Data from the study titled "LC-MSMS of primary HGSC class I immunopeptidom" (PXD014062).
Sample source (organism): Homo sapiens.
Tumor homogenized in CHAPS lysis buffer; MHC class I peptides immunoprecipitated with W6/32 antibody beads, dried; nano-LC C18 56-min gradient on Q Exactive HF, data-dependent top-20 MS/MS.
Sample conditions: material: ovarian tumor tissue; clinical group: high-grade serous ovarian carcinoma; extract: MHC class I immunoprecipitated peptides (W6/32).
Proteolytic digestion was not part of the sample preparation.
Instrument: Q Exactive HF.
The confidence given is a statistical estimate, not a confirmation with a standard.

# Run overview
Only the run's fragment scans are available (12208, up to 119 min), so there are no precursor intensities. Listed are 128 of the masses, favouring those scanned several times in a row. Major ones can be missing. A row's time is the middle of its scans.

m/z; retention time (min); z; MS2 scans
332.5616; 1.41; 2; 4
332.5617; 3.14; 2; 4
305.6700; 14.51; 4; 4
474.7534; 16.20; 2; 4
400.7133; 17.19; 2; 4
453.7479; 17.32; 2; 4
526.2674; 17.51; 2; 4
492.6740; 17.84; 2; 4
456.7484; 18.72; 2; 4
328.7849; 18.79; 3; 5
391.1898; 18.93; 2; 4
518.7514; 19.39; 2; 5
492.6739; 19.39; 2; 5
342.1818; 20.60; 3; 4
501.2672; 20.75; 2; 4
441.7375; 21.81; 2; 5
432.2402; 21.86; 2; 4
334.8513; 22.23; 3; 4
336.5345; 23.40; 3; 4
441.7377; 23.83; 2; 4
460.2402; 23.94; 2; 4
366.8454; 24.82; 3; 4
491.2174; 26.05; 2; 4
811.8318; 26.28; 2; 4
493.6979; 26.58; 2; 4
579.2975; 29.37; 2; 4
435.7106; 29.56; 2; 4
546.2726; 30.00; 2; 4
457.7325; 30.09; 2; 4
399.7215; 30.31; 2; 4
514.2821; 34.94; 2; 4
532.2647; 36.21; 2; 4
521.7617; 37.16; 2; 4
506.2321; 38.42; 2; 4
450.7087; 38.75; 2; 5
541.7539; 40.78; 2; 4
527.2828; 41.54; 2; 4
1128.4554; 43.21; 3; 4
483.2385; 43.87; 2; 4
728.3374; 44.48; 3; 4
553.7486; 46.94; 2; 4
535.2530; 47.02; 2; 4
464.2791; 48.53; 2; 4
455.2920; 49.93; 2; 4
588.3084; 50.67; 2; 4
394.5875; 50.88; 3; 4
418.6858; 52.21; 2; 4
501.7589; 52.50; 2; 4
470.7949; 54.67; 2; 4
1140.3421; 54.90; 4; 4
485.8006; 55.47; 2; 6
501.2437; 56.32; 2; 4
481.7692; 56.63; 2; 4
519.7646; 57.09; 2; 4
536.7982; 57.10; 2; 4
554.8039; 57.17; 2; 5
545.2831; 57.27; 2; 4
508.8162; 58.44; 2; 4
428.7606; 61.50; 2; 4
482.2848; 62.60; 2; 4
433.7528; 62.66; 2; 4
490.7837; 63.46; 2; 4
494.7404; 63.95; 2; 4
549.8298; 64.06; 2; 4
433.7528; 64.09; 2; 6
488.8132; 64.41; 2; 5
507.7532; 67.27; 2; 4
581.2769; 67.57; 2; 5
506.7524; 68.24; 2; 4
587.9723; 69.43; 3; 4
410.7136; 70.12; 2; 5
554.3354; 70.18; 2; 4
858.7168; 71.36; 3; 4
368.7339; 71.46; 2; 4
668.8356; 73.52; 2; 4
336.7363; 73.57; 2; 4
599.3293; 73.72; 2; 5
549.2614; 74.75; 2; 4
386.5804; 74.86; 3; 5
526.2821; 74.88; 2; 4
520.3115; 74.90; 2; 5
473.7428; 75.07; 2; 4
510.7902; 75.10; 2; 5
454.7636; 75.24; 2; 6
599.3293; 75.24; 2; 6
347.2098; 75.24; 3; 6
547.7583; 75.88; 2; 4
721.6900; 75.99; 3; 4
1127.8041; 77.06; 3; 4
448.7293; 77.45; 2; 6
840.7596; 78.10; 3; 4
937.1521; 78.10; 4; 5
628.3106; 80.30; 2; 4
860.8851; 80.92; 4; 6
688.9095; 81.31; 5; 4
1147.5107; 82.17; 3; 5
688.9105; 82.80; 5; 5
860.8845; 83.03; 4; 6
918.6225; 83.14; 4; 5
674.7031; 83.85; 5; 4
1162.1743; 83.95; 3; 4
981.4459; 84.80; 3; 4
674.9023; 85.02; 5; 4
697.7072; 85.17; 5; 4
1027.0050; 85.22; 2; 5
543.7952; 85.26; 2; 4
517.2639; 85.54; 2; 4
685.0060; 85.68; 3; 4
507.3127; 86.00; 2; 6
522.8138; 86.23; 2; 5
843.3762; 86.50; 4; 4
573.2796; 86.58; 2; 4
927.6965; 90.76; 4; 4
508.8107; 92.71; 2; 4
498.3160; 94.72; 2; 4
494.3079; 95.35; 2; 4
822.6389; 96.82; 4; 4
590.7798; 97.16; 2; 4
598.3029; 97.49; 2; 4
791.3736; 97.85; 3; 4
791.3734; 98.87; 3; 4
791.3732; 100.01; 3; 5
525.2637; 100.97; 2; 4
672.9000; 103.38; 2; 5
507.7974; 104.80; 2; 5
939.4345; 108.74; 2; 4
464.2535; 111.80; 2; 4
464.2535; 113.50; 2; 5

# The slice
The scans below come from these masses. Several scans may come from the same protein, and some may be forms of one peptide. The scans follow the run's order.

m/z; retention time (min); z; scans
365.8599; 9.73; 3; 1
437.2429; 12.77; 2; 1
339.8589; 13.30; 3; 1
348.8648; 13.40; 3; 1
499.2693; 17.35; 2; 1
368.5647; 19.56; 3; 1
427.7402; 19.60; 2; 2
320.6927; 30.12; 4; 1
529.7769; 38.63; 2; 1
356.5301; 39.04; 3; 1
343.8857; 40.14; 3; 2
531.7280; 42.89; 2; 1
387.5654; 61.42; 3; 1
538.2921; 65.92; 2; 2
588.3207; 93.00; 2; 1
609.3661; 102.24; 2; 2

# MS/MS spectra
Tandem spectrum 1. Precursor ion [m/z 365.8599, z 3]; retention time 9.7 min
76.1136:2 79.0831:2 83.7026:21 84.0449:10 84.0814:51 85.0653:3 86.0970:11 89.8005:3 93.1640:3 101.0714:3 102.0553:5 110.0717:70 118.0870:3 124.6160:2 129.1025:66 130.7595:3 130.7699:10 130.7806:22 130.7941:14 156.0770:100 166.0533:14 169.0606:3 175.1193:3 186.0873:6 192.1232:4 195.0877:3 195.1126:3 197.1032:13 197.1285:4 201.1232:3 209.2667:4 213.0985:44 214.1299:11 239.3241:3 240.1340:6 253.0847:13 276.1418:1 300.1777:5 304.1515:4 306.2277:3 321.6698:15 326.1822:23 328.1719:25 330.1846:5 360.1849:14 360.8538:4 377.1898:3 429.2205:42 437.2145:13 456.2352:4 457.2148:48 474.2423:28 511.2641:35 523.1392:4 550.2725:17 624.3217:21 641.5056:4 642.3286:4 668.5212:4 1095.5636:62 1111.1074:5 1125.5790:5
Peptide call: GRNEKGQLGH
Conf.: almost certain
Fragment matches: 156.0770 (y1+ +H), 213.0985 (y2+ +G), 326.1822 (y3+ +L), 511.2641 (y5+ +GQ), 214.1299 (b2+ +GR), 328.1719 (b3+ +N), 457.2148 (b4+ +E), 642.3286 (b6+ +KG), 321.6698 (b6++), 195.0877 (y2-H2O+), 437.2145 (y4-NH3+), 197.1032 (b2-NH3+), 624.3217 (b6-H2O+), 377.1898 (b7-NH3++), 300.1777 (a3+), 429.2205 (a4+), 360.1849 (precursor-NH3+++), 1095.5636 (precursor+), 186.0873 (int GQ), 84.0449 (Imm-E-H2O), 84.0814 (Imm-K-NH3), 86.0970 (Imm-L/I), 101.0714 (Imm-Q), 102.0553 (Imm-E), 110.0717 (Imm-H)

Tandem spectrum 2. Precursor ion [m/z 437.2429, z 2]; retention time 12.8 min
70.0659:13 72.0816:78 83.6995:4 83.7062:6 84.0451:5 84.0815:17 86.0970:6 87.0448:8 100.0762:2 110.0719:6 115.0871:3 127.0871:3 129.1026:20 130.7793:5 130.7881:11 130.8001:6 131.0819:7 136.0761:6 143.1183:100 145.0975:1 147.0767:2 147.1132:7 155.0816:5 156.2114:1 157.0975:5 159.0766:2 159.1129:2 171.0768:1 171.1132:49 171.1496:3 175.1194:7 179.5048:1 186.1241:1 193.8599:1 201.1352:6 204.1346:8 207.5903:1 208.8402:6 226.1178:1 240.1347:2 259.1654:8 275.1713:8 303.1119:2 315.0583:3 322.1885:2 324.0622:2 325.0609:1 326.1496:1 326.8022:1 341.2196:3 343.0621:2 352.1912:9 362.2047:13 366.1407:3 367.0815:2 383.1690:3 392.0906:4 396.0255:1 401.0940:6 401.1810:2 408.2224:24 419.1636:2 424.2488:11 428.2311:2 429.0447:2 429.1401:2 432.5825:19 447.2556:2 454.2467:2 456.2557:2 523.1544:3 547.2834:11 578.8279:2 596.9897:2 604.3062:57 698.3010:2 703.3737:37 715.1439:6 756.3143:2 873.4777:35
Peptide call: AVVGGQSAGK
Conf.: almost certain
Fragment matches: 147.1132 (y1+ +K), 204.1346 (y2+ +G), 275.1713 (y3+ +A), 362.2047 (y4+ +S), 547.2834 (y6+ +GQ), 604.3062 (y7+ +G), 703.3737 (y8+ +V), 352.1912 (y8++), 171.1132 (b2+ +AV), 129.1026 (y1-H2O+), 186.1241 (y2-H2O+), 143.1183 (a2+), 873.4777 (precursor+), 131.0819 (int SA-CO), 157.0975 (int VG), 159.0766 (int SA), 72.0816 (Imm-V), 84.0451 (Imm-Q-NH3), 84.0815 (Imm-K-NH3)

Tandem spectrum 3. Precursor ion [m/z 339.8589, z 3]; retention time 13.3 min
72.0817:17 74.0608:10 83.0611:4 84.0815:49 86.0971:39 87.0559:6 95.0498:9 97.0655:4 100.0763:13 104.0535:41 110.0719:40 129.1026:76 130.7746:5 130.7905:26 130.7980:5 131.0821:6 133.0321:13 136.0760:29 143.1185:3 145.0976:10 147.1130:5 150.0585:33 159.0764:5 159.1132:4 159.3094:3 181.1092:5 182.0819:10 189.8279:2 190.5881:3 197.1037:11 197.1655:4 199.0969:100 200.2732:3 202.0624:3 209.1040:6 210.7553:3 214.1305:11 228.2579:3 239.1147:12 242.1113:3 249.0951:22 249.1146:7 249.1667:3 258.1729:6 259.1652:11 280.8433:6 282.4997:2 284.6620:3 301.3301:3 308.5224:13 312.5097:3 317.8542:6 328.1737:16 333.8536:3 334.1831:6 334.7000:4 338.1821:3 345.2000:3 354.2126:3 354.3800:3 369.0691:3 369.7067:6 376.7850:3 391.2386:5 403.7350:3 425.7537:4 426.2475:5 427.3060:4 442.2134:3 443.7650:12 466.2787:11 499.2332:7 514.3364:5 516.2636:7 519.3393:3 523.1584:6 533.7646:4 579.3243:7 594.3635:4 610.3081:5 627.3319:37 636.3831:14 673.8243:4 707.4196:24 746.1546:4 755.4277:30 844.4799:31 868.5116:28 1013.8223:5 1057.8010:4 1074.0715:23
Peptide call: GRNNGKKLM
Conf.: almost certain
Fragment matches: 150.0585 (y1+ +M), 391.2386 (y3+ +KL), 519.3393 (y4+ +K), 214.1305 (b2+ +GR), 328.1737 (b3+ +N), 442.2134 (b4+ +N), 499.2332 (b5+ +G), 627.3319 (b6+ +K), 755.4277 (b7+ +K), 868.5116 (b8+ +L), 197.1037 (b2-NH3+), 610.3081 (b6-NH3+), 369.7067 (b7-NH3++), 425.7537 (b8-H2O++), 426.2475 (b8-NH3++), 333.8536 (precursor-H2O+++), 334.1831 (precursor-NH3+++), 427.3060 (int GKKL), 84.0815 (Imm-K-NH3), 86.0971 (Imm-L/I), 87.0559 (Imm-N), 104.0535 (Imm-M)

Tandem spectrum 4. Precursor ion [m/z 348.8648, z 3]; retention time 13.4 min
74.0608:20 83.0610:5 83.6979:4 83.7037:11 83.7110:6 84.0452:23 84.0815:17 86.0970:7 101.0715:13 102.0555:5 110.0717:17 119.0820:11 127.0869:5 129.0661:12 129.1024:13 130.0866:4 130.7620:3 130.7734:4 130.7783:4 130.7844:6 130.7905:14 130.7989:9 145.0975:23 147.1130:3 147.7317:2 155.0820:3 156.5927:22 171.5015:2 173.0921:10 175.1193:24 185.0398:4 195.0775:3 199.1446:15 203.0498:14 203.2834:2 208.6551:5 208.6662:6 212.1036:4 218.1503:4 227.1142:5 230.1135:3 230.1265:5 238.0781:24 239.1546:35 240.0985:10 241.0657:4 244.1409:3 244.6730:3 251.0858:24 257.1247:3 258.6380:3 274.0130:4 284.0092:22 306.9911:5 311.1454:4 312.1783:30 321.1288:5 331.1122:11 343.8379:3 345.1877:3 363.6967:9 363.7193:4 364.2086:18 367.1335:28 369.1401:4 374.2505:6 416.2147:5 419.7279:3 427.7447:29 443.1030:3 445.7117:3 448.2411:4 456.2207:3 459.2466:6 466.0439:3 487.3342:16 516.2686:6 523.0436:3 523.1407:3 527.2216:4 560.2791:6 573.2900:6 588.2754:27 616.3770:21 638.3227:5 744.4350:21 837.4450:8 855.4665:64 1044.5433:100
Peptide call: ATQQELRAK
Conf.: almost certain
Fragment matches: 147.1130 (y1+ +K), 74.0608 (y1++), 218.1503 (y2+ +A), 374.2505 (y3+ +R), 487.3342 (y4+ +L), 616.3770 (y5+ +E), 744.4350 (y6+ +Q), 173.0921 (b2+ +AT), 129.1024 (y1-H2O+), 130.0866 (y1-NH3+), 363.7193 (y6-H2O++), 364.2086 (y6-NH3++), 855.4665 (y7-NH3+), 427.7447 (y7-H2O++), 155.0820 (b2-H2O+), 145.0975 (a2+), 84.0452 (Imm-E-H2O), 84.0815 (Imm-K-NH3), 86.0970 (Imm-L/I), 101.0715 (Imm-Q), 102.0555 (Imm-E)

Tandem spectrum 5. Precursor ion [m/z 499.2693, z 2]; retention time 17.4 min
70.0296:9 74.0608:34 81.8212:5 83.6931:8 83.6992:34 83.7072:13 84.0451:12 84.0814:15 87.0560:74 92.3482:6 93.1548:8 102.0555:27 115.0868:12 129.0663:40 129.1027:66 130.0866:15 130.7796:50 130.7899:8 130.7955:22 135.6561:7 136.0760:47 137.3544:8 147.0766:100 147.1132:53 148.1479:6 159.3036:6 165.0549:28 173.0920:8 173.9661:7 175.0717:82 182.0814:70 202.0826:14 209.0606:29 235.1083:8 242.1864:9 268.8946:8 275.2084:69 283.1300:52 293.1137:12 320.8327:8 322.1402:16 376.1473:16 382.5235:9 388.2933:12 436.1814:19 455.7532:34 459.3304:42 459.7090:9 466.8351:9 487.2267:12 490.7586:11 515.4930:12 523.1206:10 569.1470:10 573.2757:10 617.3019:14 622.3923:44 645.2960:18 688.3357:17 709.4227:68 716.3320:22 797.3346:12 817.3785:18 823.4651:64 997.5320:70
Peptide call: SSNSYAIKK
Conf.: almost certain
Fragment matches: 147.1132 (y1+ +K), 275.2084 (y2+ +K), 388.2933 (y3+ +I), 459.3304 (y4+ +A), 622.3923 (y5+ +Y), 709.4227 (y6+ +S), 823.4651 (y7+ +N), 455.7532 (y8++ +S), 175.0717 (b2+ +SS), 376.1473 (b4+ +NS), 129.1027 (y1-H2O+), 130.0866 (y1-NH3+), 147.0766 (a2+), 490.7586 (precursor-NH3++), 997.5320 (precursor+), 322.1402 (int SYA), 436.1814 (int NSYA), 84.0814 (Imm-K-NH3), 87.0560 (Imm-N), 136.0760 (Imm-Y)

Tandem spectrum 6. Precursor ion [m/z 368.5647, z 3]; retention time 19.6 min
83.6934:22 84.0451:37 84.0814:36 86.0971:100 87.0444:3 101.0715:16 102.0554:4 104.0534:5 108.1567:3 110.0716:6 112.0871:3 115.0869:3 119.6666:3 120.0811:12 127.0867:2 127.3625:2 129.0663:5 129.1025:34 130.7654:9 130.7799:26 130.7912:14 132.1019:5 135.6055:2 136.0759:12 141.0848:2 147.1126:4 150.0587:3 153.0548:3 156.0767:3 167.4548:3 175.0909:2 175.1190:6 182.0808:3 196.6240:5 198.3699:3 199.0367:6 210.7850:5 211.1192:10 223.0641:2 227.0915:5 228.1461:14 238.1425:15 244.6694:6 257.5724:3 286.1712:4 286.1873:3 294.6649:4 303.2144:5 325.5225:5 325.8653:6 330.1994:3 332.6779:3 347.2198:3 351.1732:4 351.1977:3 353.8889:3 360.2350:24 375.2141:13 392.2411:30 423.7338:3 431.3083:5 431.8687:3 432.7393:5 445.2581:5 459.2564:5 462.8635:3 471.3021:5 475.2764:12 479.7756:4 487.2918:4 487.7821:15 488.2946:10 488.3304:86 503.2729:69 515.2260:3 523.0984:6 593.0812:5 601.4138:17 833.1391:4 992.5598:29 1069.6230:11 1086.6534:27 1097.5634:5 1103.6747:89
Peptide call: ARFQIGKRK
Conf.: almost certain
Fragment matches: 147.1126 (y1+ +K), 303.2144 (y2+ +R), 431.3083 (y3+ +K), 488.3304 (y4+ +G), 244.6694 (y4++), 601.4138 (y5+ +I), 228.1461 (b2+ +AR), 375.2141 (b3+ +F), 503.2729 (b4+ +Q), 129.1025 (y1-H2O+), 286.1873 (y2-NH3+), 471.3021 (y4-NH3+), 211.1192 (b2-NH3+), 347.2198 (a3+), 475.2764 (a4+), 1103.6747 (precursor+), 84.0451 (Imm-Q-NH3), 84.0814 (Imm-K-NH3), 86.0971 (Imm-L/I), 101.0715 (Imm-Q), 112.0871 (Imm-R-NH3), 120.0811 (Imm-F)

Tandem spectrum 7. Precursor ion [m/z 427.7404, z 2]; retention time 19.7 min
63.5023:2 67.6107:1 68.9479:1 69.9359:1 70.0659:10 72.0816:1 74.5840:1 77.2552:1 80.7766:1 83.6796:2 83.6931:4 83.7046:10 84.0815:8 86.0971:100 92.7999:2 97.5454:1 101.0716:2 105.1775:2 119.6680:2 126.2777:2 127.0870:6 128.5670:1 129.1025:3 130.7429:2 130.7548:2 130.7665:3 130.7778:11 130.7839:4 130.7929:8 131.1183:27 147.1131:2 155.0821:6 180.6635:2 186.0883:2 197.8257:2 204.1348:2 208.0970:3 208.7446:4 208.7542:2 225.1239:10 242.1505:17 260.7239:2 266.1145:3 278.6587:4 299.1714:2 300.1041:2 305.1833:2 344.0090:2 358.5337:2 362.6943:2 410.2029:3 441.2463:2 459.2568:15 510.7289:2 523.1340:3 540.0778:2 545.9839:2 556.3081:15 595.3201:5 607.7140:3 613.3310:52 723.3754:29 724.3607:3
Peptide call: IQGPPGTGK
Conf.: almost certain
Fragment matches: 147.1131 (y1+ +K), 204.1348 (y2+ +G), 305.1833 (y3+ +T), 459.2568 (y5+ +PG), 556.3081 (y6+ +P), 278.6587 (y6++), 613.3310 (y7+ +G), 242.1505 (b2+ +IQ), 299.1714 (b3+ +G), 129.1025 (y1-H2O+), 441.2463 (y5-H2O+), 595.3201 (y7-H2O+), 723.3754 (y8-H2O+), 724.3607 (y8-NH3+), 225.1239 (b2-NH3+), 127.0870 (int GP-CO), 155.0821 (int GP), 186.0883 (int QG), 410.2029 (int PPGTG), 70.0659 (Imm-P), 84.0815 (Imm-K-NH3), 86.0971 (Imm-L/I), 101.0716 (Imm-Q)

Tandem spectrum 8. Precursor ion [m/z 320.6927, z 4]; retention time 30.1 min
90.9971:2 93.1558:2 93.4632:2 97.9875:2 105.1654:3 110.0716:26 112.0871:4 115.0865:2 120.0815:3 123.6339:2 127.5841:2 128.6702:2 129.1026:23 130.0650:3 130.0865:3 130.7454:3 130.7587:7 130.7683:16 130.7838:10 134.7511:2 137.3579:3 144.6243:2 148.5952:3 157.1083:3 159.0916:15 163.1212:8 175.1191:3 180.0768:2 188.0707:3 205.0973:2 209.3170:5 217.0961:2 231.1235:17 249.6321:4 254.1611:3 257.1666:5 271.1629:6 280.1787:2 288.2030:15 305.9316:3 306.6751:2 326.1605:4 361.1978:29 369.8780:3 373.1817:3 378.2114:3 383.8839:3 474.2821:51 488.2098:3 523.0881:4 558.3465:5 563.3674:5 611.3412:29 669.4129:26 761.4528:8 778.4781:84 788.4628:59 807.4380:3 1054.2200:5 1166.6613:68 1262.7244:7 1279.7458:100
Peptide call: RRVEKHWRL
Conf.: almost certain
Fragment matches: 288.2030 (y2+ +RL), 474.2821 (y3+ +W), 611.3412 (y4+ +H), 157.1083 (b2++ +RR), 271.1629 (b4++ +VE), 669.4129 (b5+ +K), 148.5952 (b2-NH3++), 788.4628 (b6-H2O+), 1279.7458 (precursor+), 110.0716 (Imm-H), 112.0871 (Imm-R-NH3), 159.0916 (Imm-W)

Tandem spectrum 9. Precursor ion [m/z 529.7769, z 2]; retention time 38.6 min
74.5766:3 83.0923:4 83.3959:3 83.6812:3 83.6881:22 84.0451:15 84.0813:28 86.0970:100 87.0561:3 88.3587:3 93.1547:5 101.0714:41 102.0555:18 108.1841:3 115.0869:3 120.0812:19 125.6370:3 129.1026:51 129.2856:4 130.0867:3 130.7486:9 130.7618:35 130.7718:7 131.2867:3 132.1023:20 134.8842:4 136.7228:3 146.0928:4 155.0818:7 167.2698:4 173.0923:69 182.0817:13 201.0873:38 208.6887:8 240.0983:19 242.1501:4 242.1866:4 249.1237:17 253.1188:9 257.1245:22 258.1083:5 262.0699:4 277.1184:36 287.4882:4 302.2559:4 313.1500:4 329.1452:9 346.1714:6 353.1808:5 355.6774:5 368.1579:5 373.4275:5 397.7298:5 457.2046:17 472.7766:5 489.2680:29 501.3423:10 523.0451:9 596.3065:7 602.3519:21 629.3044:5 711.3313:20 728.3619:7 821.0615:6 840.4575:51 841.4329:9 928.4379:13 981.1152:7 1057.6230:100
Peptide call: AEQQIKDNL
Conf.: highly likely
Fragment matches: 132.1023 (y1+ +L), 489.2680 (y4+ +KDN), 602.3519 (y5+ +I), 201.0873 (b2+ +AE), 329.1452 (b3+ +Q), 457.2046 (b4+ +Q), 840.4575 (y7-H2O+), 173.0923 (a2+), 84.0451 (Imm-E-H2O), 84.0813 (Imm-K-NH3), 86.0970 (Imm-L/I), 87.0561 (Imm-N), 101.0714 (Imm-Q), 102.0555 (Imm-E)

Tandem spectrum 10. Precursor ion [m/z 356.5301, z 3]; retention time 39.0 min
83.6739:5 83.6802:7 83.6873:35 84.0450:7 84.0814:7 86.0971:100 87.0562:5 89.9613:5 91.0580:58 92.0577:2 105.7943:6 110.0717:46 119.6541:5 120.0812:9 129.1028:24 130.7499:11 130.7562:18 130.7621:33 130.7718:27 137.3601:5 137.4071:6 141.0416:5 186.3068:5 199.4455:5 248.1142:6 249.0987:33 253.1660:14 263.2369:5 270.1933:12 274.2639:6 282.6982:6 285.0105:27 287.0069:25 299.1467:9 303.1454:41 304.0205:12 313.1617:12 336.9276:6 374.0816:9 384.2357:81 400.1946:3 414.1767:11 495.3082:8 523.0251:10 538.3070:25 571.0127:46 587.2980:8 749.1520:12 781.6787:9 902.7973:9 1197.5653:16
Peptide call: IRNPGVQHF
Conf.: almost certain
Fragment matches: 303.1454 (y2+ +HF), 587.2980 (y5+ +GVQ), 270.1933 (b2+ +IR), 384.2357 (b3+ +N), 538.3070 (b5+ +PG), 414.1767 (y3-NH3+), 253.1660 (b2-NH3+), 84.0450 (Imm-Q-NH3), 86.0971 (Imm-L/I), 87.0562 (Imm-N), 110.0717 (Imm-H), 120.0812 (Imm-F)

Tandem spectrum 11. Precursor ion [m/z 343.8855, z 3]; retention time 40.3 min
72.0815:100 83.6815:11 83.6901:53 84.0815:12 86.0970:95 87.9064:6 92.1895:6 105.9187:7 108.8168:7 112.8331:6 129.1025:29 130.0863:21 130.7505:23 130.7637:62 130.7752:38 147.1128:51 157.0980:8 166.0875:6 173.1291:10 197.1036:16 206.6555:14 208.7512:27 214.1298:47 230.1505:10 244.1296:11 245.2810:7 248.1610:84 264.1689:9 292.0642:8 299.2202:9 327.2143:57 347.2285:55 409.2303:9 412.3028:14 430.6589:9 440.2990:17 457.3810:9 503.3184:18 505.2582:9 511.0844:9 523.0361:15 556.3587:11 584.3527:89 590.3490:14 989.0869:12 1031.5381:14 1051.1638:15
Peptide call: GRILSGVVTK
Conf.: almost certain
Fragment matches: 147.1128 (y1+ +K), 248.1610 (y2+ +T), 347.2285 (y3+ +V), 503.3184 (y5+ +GV), 590.3490 (y6+ +S), 214.1298 (b2+ +GR), 327.2143 (b3+ +I), 440.2990 (b4+ +L), 264.1689 (b5++ +S), 584.3527 (b6+ +G), 129.1025 (y1-H2O+), 130.0863 (y1-NH3+), 230.1505 (y2-H2O+), 197.1036 (b2-NH3+), 299.2202 (a3+), 412.3028 (a4+), 556.3587 (a6+), 157.0980 (int GV), 244.1296 (int SGV), 72.0815 (Imm-V), 84.0815 (Imm-K-NH3), 86.0970 (Imm-L/I)

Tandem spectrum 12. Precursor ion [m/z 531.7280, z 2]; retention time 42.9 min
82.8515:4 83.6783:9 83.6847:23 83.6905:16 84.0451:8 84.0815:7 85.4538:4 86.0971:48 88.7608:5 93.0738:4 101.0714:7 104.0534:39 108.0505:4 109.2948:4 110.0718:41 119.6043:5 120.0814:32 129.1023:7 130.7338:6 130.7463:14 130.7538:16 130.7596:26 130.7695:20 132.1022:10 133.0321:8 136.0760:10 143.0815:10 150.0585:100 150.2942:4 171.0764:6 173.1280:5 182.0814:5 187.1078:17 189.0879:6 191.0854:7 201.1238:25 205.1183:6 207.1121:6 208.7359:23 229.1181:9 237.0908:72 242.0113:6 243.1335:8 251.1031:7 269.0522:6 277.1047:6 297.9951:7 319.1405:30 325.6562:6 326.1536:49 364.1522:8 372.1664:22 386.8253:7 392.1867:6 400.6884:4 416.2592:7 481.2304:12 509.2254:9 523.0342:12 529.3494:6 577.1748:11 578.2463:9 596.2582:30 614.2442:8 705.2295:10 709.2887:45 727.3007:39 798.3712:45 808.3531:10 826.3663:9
Peptide call: FSHHSMVSM
Conf.: almost certain
Fragment matches: 150.0585 (y1+ +M), 237.0908 (y2+ +S), 372.1664 (b3+ +FSH), 509.2254 (b4+ +H), 596.2582 (b5+ +S), 727.3007 (b6+ +M), 364.1522 (b6++), 826.3663 (b7+ +V), 578.2463 (b5-H2O+), 709.2887 (b6-H2O+), 808.3531 (b7-H2O+), 207.1121 (a2+), 481.2304 (a4+), 798.3712 (a7+), 187.1078 (int VS), 104.0534 (Imm-M), 110.0718 (Imm-H), 120.0814 (Imm-F)

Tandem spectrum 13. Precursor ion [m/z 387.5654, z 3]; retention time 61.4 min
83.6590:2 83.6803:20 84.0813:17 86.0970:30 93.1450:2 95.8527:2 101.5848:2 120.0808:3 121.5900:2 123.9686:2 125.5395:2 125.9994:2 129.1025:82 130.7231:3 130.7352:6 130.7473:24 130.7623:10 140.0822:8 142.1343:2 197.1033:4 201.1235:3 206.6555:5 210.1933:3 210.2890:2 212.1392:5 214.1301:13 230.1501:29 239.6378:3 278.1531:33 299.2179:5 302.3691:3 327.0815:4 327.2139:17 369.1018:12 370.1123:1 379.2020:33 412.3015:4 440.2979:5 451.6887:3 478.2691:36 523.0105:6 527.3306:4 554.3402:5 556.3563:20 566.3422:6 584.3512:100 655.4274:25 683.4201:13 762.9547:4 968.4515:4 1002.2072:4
Relative to scan 11, this peptide measures about 131.04 Da heavier. Shared peaks include scan 11's b2+, b3+, b4+ and b6+. Moved by the same mass: that scan's y1+ to 278.1531 (y2+ here), y2+ to 379.2020 (y3+ here), y3+ to 478.2691 (y4+ here).
Peptide call: GRILSGVVTKM
Conf.: almost certain
Fragment matches: 278.1531 (y2+ +KM), 379.2020 (y3+ +T), 478.2691 (y4+ +V), 239.6378 (y4++), 214.1301 (b2+ +GR), 327.2139 (b3+ +I), 440.2979 (b4+ +L), 527.3306 (b5+ +S), 584.3512 (b6+ +G), 683.4201 (b7+ +V), 197.1033 (b2-NH3+), 212.1392 (b4-NH3++), 566.3422 (b6-H2O+), 299.2179 (a3+), 412.3015 (a4+), 556.3563 (a6+), 655.4274 (a7+), 201.1235 (int LS), 230.1501 (int TK), 84.0813 (Imm-K-NH3), 86.0970 (Imm-L/I)

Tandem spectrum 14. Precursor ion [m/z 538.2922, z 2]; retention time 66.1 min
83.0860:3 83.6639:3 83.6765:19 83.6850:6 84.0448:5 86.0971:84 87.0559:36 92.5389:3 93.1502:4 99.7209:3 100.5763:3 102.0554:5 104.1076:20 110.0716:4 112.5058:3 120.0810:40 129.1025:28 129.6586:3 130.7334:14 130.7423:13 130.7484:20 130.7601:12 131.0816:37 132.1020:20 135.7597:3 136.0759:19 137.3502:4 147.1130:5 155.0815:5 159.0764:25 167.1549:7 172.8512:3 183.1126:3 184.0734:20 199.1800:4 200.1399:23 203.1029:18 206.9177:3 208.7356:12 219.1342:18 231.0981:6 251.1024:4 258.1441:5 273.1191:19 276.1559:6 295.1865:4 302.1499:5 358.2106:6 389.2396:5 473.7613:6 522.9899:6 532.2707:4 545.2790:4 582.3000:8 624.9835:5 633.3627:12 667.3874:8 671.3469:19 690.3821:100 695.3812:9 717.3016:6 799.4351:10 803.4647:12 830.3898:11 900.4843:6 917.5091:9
Peptide call: SANIGPFLEK
Conf.: almost certain
Fragment matches: 147.1130 (y1+ +K), 276.1559 (y2+ +E), 389.2396 (y3+ +L), 633.3627 (y5+ +PF), 690.3821 (y6+ +G), 803.4647 (y7+ +I), 917.5091 (y8+ +N), 159.0764 (b2+ +SA), 273.1191 (b3+ +N), 129.1025 (y1-H2O+), 258.1441 (y2-H2O+), 900.4843 (y8-NH3+), 131.0816 (a2+), 155.0815 (int GP), 302.1499 (int GPF), 358.2106 (int PFL), 84.0448 (Imm-E-H2O), 86.0971 (Imm-L/I), 87.0559 (Imm-N), 102.0554 (Imm-E), 120.0810 (Imm-F)

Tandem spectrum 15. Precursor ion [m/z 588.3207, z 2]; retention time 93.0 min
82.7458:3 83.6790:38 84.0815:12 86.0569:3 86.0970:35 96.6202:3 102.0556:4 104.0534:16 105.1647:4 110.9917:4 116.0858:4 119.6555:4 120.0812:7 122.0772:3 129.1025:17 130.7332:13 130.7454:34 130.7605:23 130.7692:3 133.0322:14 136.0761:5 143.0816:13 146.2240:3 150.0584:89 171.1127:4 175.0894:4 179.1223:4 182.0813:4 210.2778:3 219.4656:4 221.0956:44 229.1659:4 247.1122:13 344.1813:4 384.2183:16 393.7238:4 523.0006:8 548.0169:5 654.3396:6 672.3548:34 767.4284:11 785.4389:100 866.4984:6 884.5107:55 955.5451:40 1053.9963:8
Peptide call: KEAIETIVAAM
Conf.: almost certain
Fragment matches: 150.0584 (y1+ +M), 221.0956 (y2+ +A), 672.3548 (b6+), 785.4389 (b7+ +I), 884.5107 (b8+ +V), 955.5451 (b9+ +A), 654.3396 (b6-H2O+), 767.4284 (b7-H2O+), 384.2183 (b7-H2O++), 866.4984 (b8-H2O+), 143.0816 (int AA), 171.1127 (int VA), 344.1813 (int IET), 84.0815 (Imm-K-NH3), 86.0970 (Imm-L/I), 102.0556 (Imm-E), 104.0534 (Imm-M)

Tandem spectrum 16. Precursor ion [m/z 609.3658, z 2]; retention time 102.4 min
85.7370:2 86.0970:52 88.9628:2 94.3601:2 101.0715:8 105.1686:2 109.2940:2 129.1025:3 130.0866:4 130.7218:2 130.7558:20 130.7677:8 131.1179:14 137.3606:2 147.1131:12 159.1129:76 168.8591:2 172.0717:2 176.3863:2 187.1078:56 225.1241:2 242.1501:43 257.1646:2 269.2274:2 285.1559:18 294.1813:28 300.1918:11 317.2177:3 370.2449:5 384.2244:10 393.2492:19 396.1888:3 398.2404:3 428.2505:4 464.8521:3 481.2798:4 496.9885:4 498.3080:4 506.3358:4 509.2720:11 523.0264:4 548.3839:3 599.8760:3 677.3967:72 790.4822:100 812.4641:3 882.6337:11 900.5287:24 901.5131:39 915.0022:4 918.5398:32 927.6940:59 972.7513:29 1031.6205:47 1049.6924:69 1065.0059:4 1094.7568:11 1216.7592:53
Peptide call: SVLQLGNIVFK
Conf.: almost certain
Fragment matches: 147.1131 (y1+ +K), 294.1813 (y2+ +F), 393.2492 (y3+ +V), 506.3358 (y4+ +I), 677.3967 (y6+ +GN), 790.4822 (y7+ +L), 918.5398 (y8+ +Q), 1031.6205 (y9+ +L), 187.1078 (b2+ +SV), 300.1918 (b3+ +L), 428.2505 (b4+ +Q), 129.1025 (y1-H2O+), 130.0866 (y1-NH3+), 901.5131 (y8-NH3+), 159.1129 (a2+), 172.0717 (int GN), 242.1501 (int LQ), 285.1559 (int LGN), 384.2244 (int GNIV), 398.2404 (int LGNI), 86.0970 (Imm-L/I), 101.0715 (Imm-Q)

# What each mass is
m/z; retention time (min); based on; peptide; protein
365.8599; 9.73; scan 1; GRNEKGQLGH; RCC2
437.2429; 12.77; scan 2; AVVGGQSAGK; DNM2 (or a close relative)
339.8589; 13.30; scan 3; GRNNGKKLM; RPS5
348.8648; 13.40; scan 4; ATQQELRAK; MYH11
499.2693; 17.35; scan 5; SSNSYAIKK; RPS5
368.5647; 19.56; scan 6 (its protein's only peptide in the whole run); ARFQIGKRK; DDX52 (rests on one peptide)
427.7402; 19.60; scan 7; IQGPPGTGK; UPF1 (or a close relative)
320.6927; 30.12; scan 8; RRVEKHWRL; EIF2S3 (or a close relative)
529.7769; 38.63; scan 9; AEQQIKDNL; NCOA4
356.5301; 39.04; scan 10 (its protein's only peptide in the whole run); IRNPGVQHF; LHFPL2 (rests on one peptide)
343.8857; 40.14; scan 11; GRILSGVVTK; RPS11
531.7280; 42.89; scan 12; FSHHSMVSM; UBAP2L
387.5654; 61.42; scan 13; GRILSGVVTKM; RPS11
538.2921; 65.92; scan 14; SANIGPFLEK; NCOA4
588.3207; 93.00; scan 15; KEAIETIVAAM; GNAS
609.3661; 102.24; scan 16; SVLQLGNIVFK; MYH11

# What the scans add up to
- Scans 3 and 5: 2 peptides of Small ribosomal subunit protein uS7 (RPS5, P46782). These scans cover residues 80-88 and 184-192 of its 204 residues.
- Scans 4 and 16: 2 peptides of Myosin-11 (MYH11, P35749). These scans cover residues 352-362 and 1163-1171 of its 1972 residues.
- Scans 9 and 14: 2 peptides of Nuclear receptor coactivator 4 (NCOA4, Q13772). These scans cover residues 37-45 and 172-181 of its 614 residues.
- Scans 11 and 13: 2 peptides of Small ribosomal subunit protein uS17 (RPS11, P62280). These scans cover residues 70-80 of its 158 residues.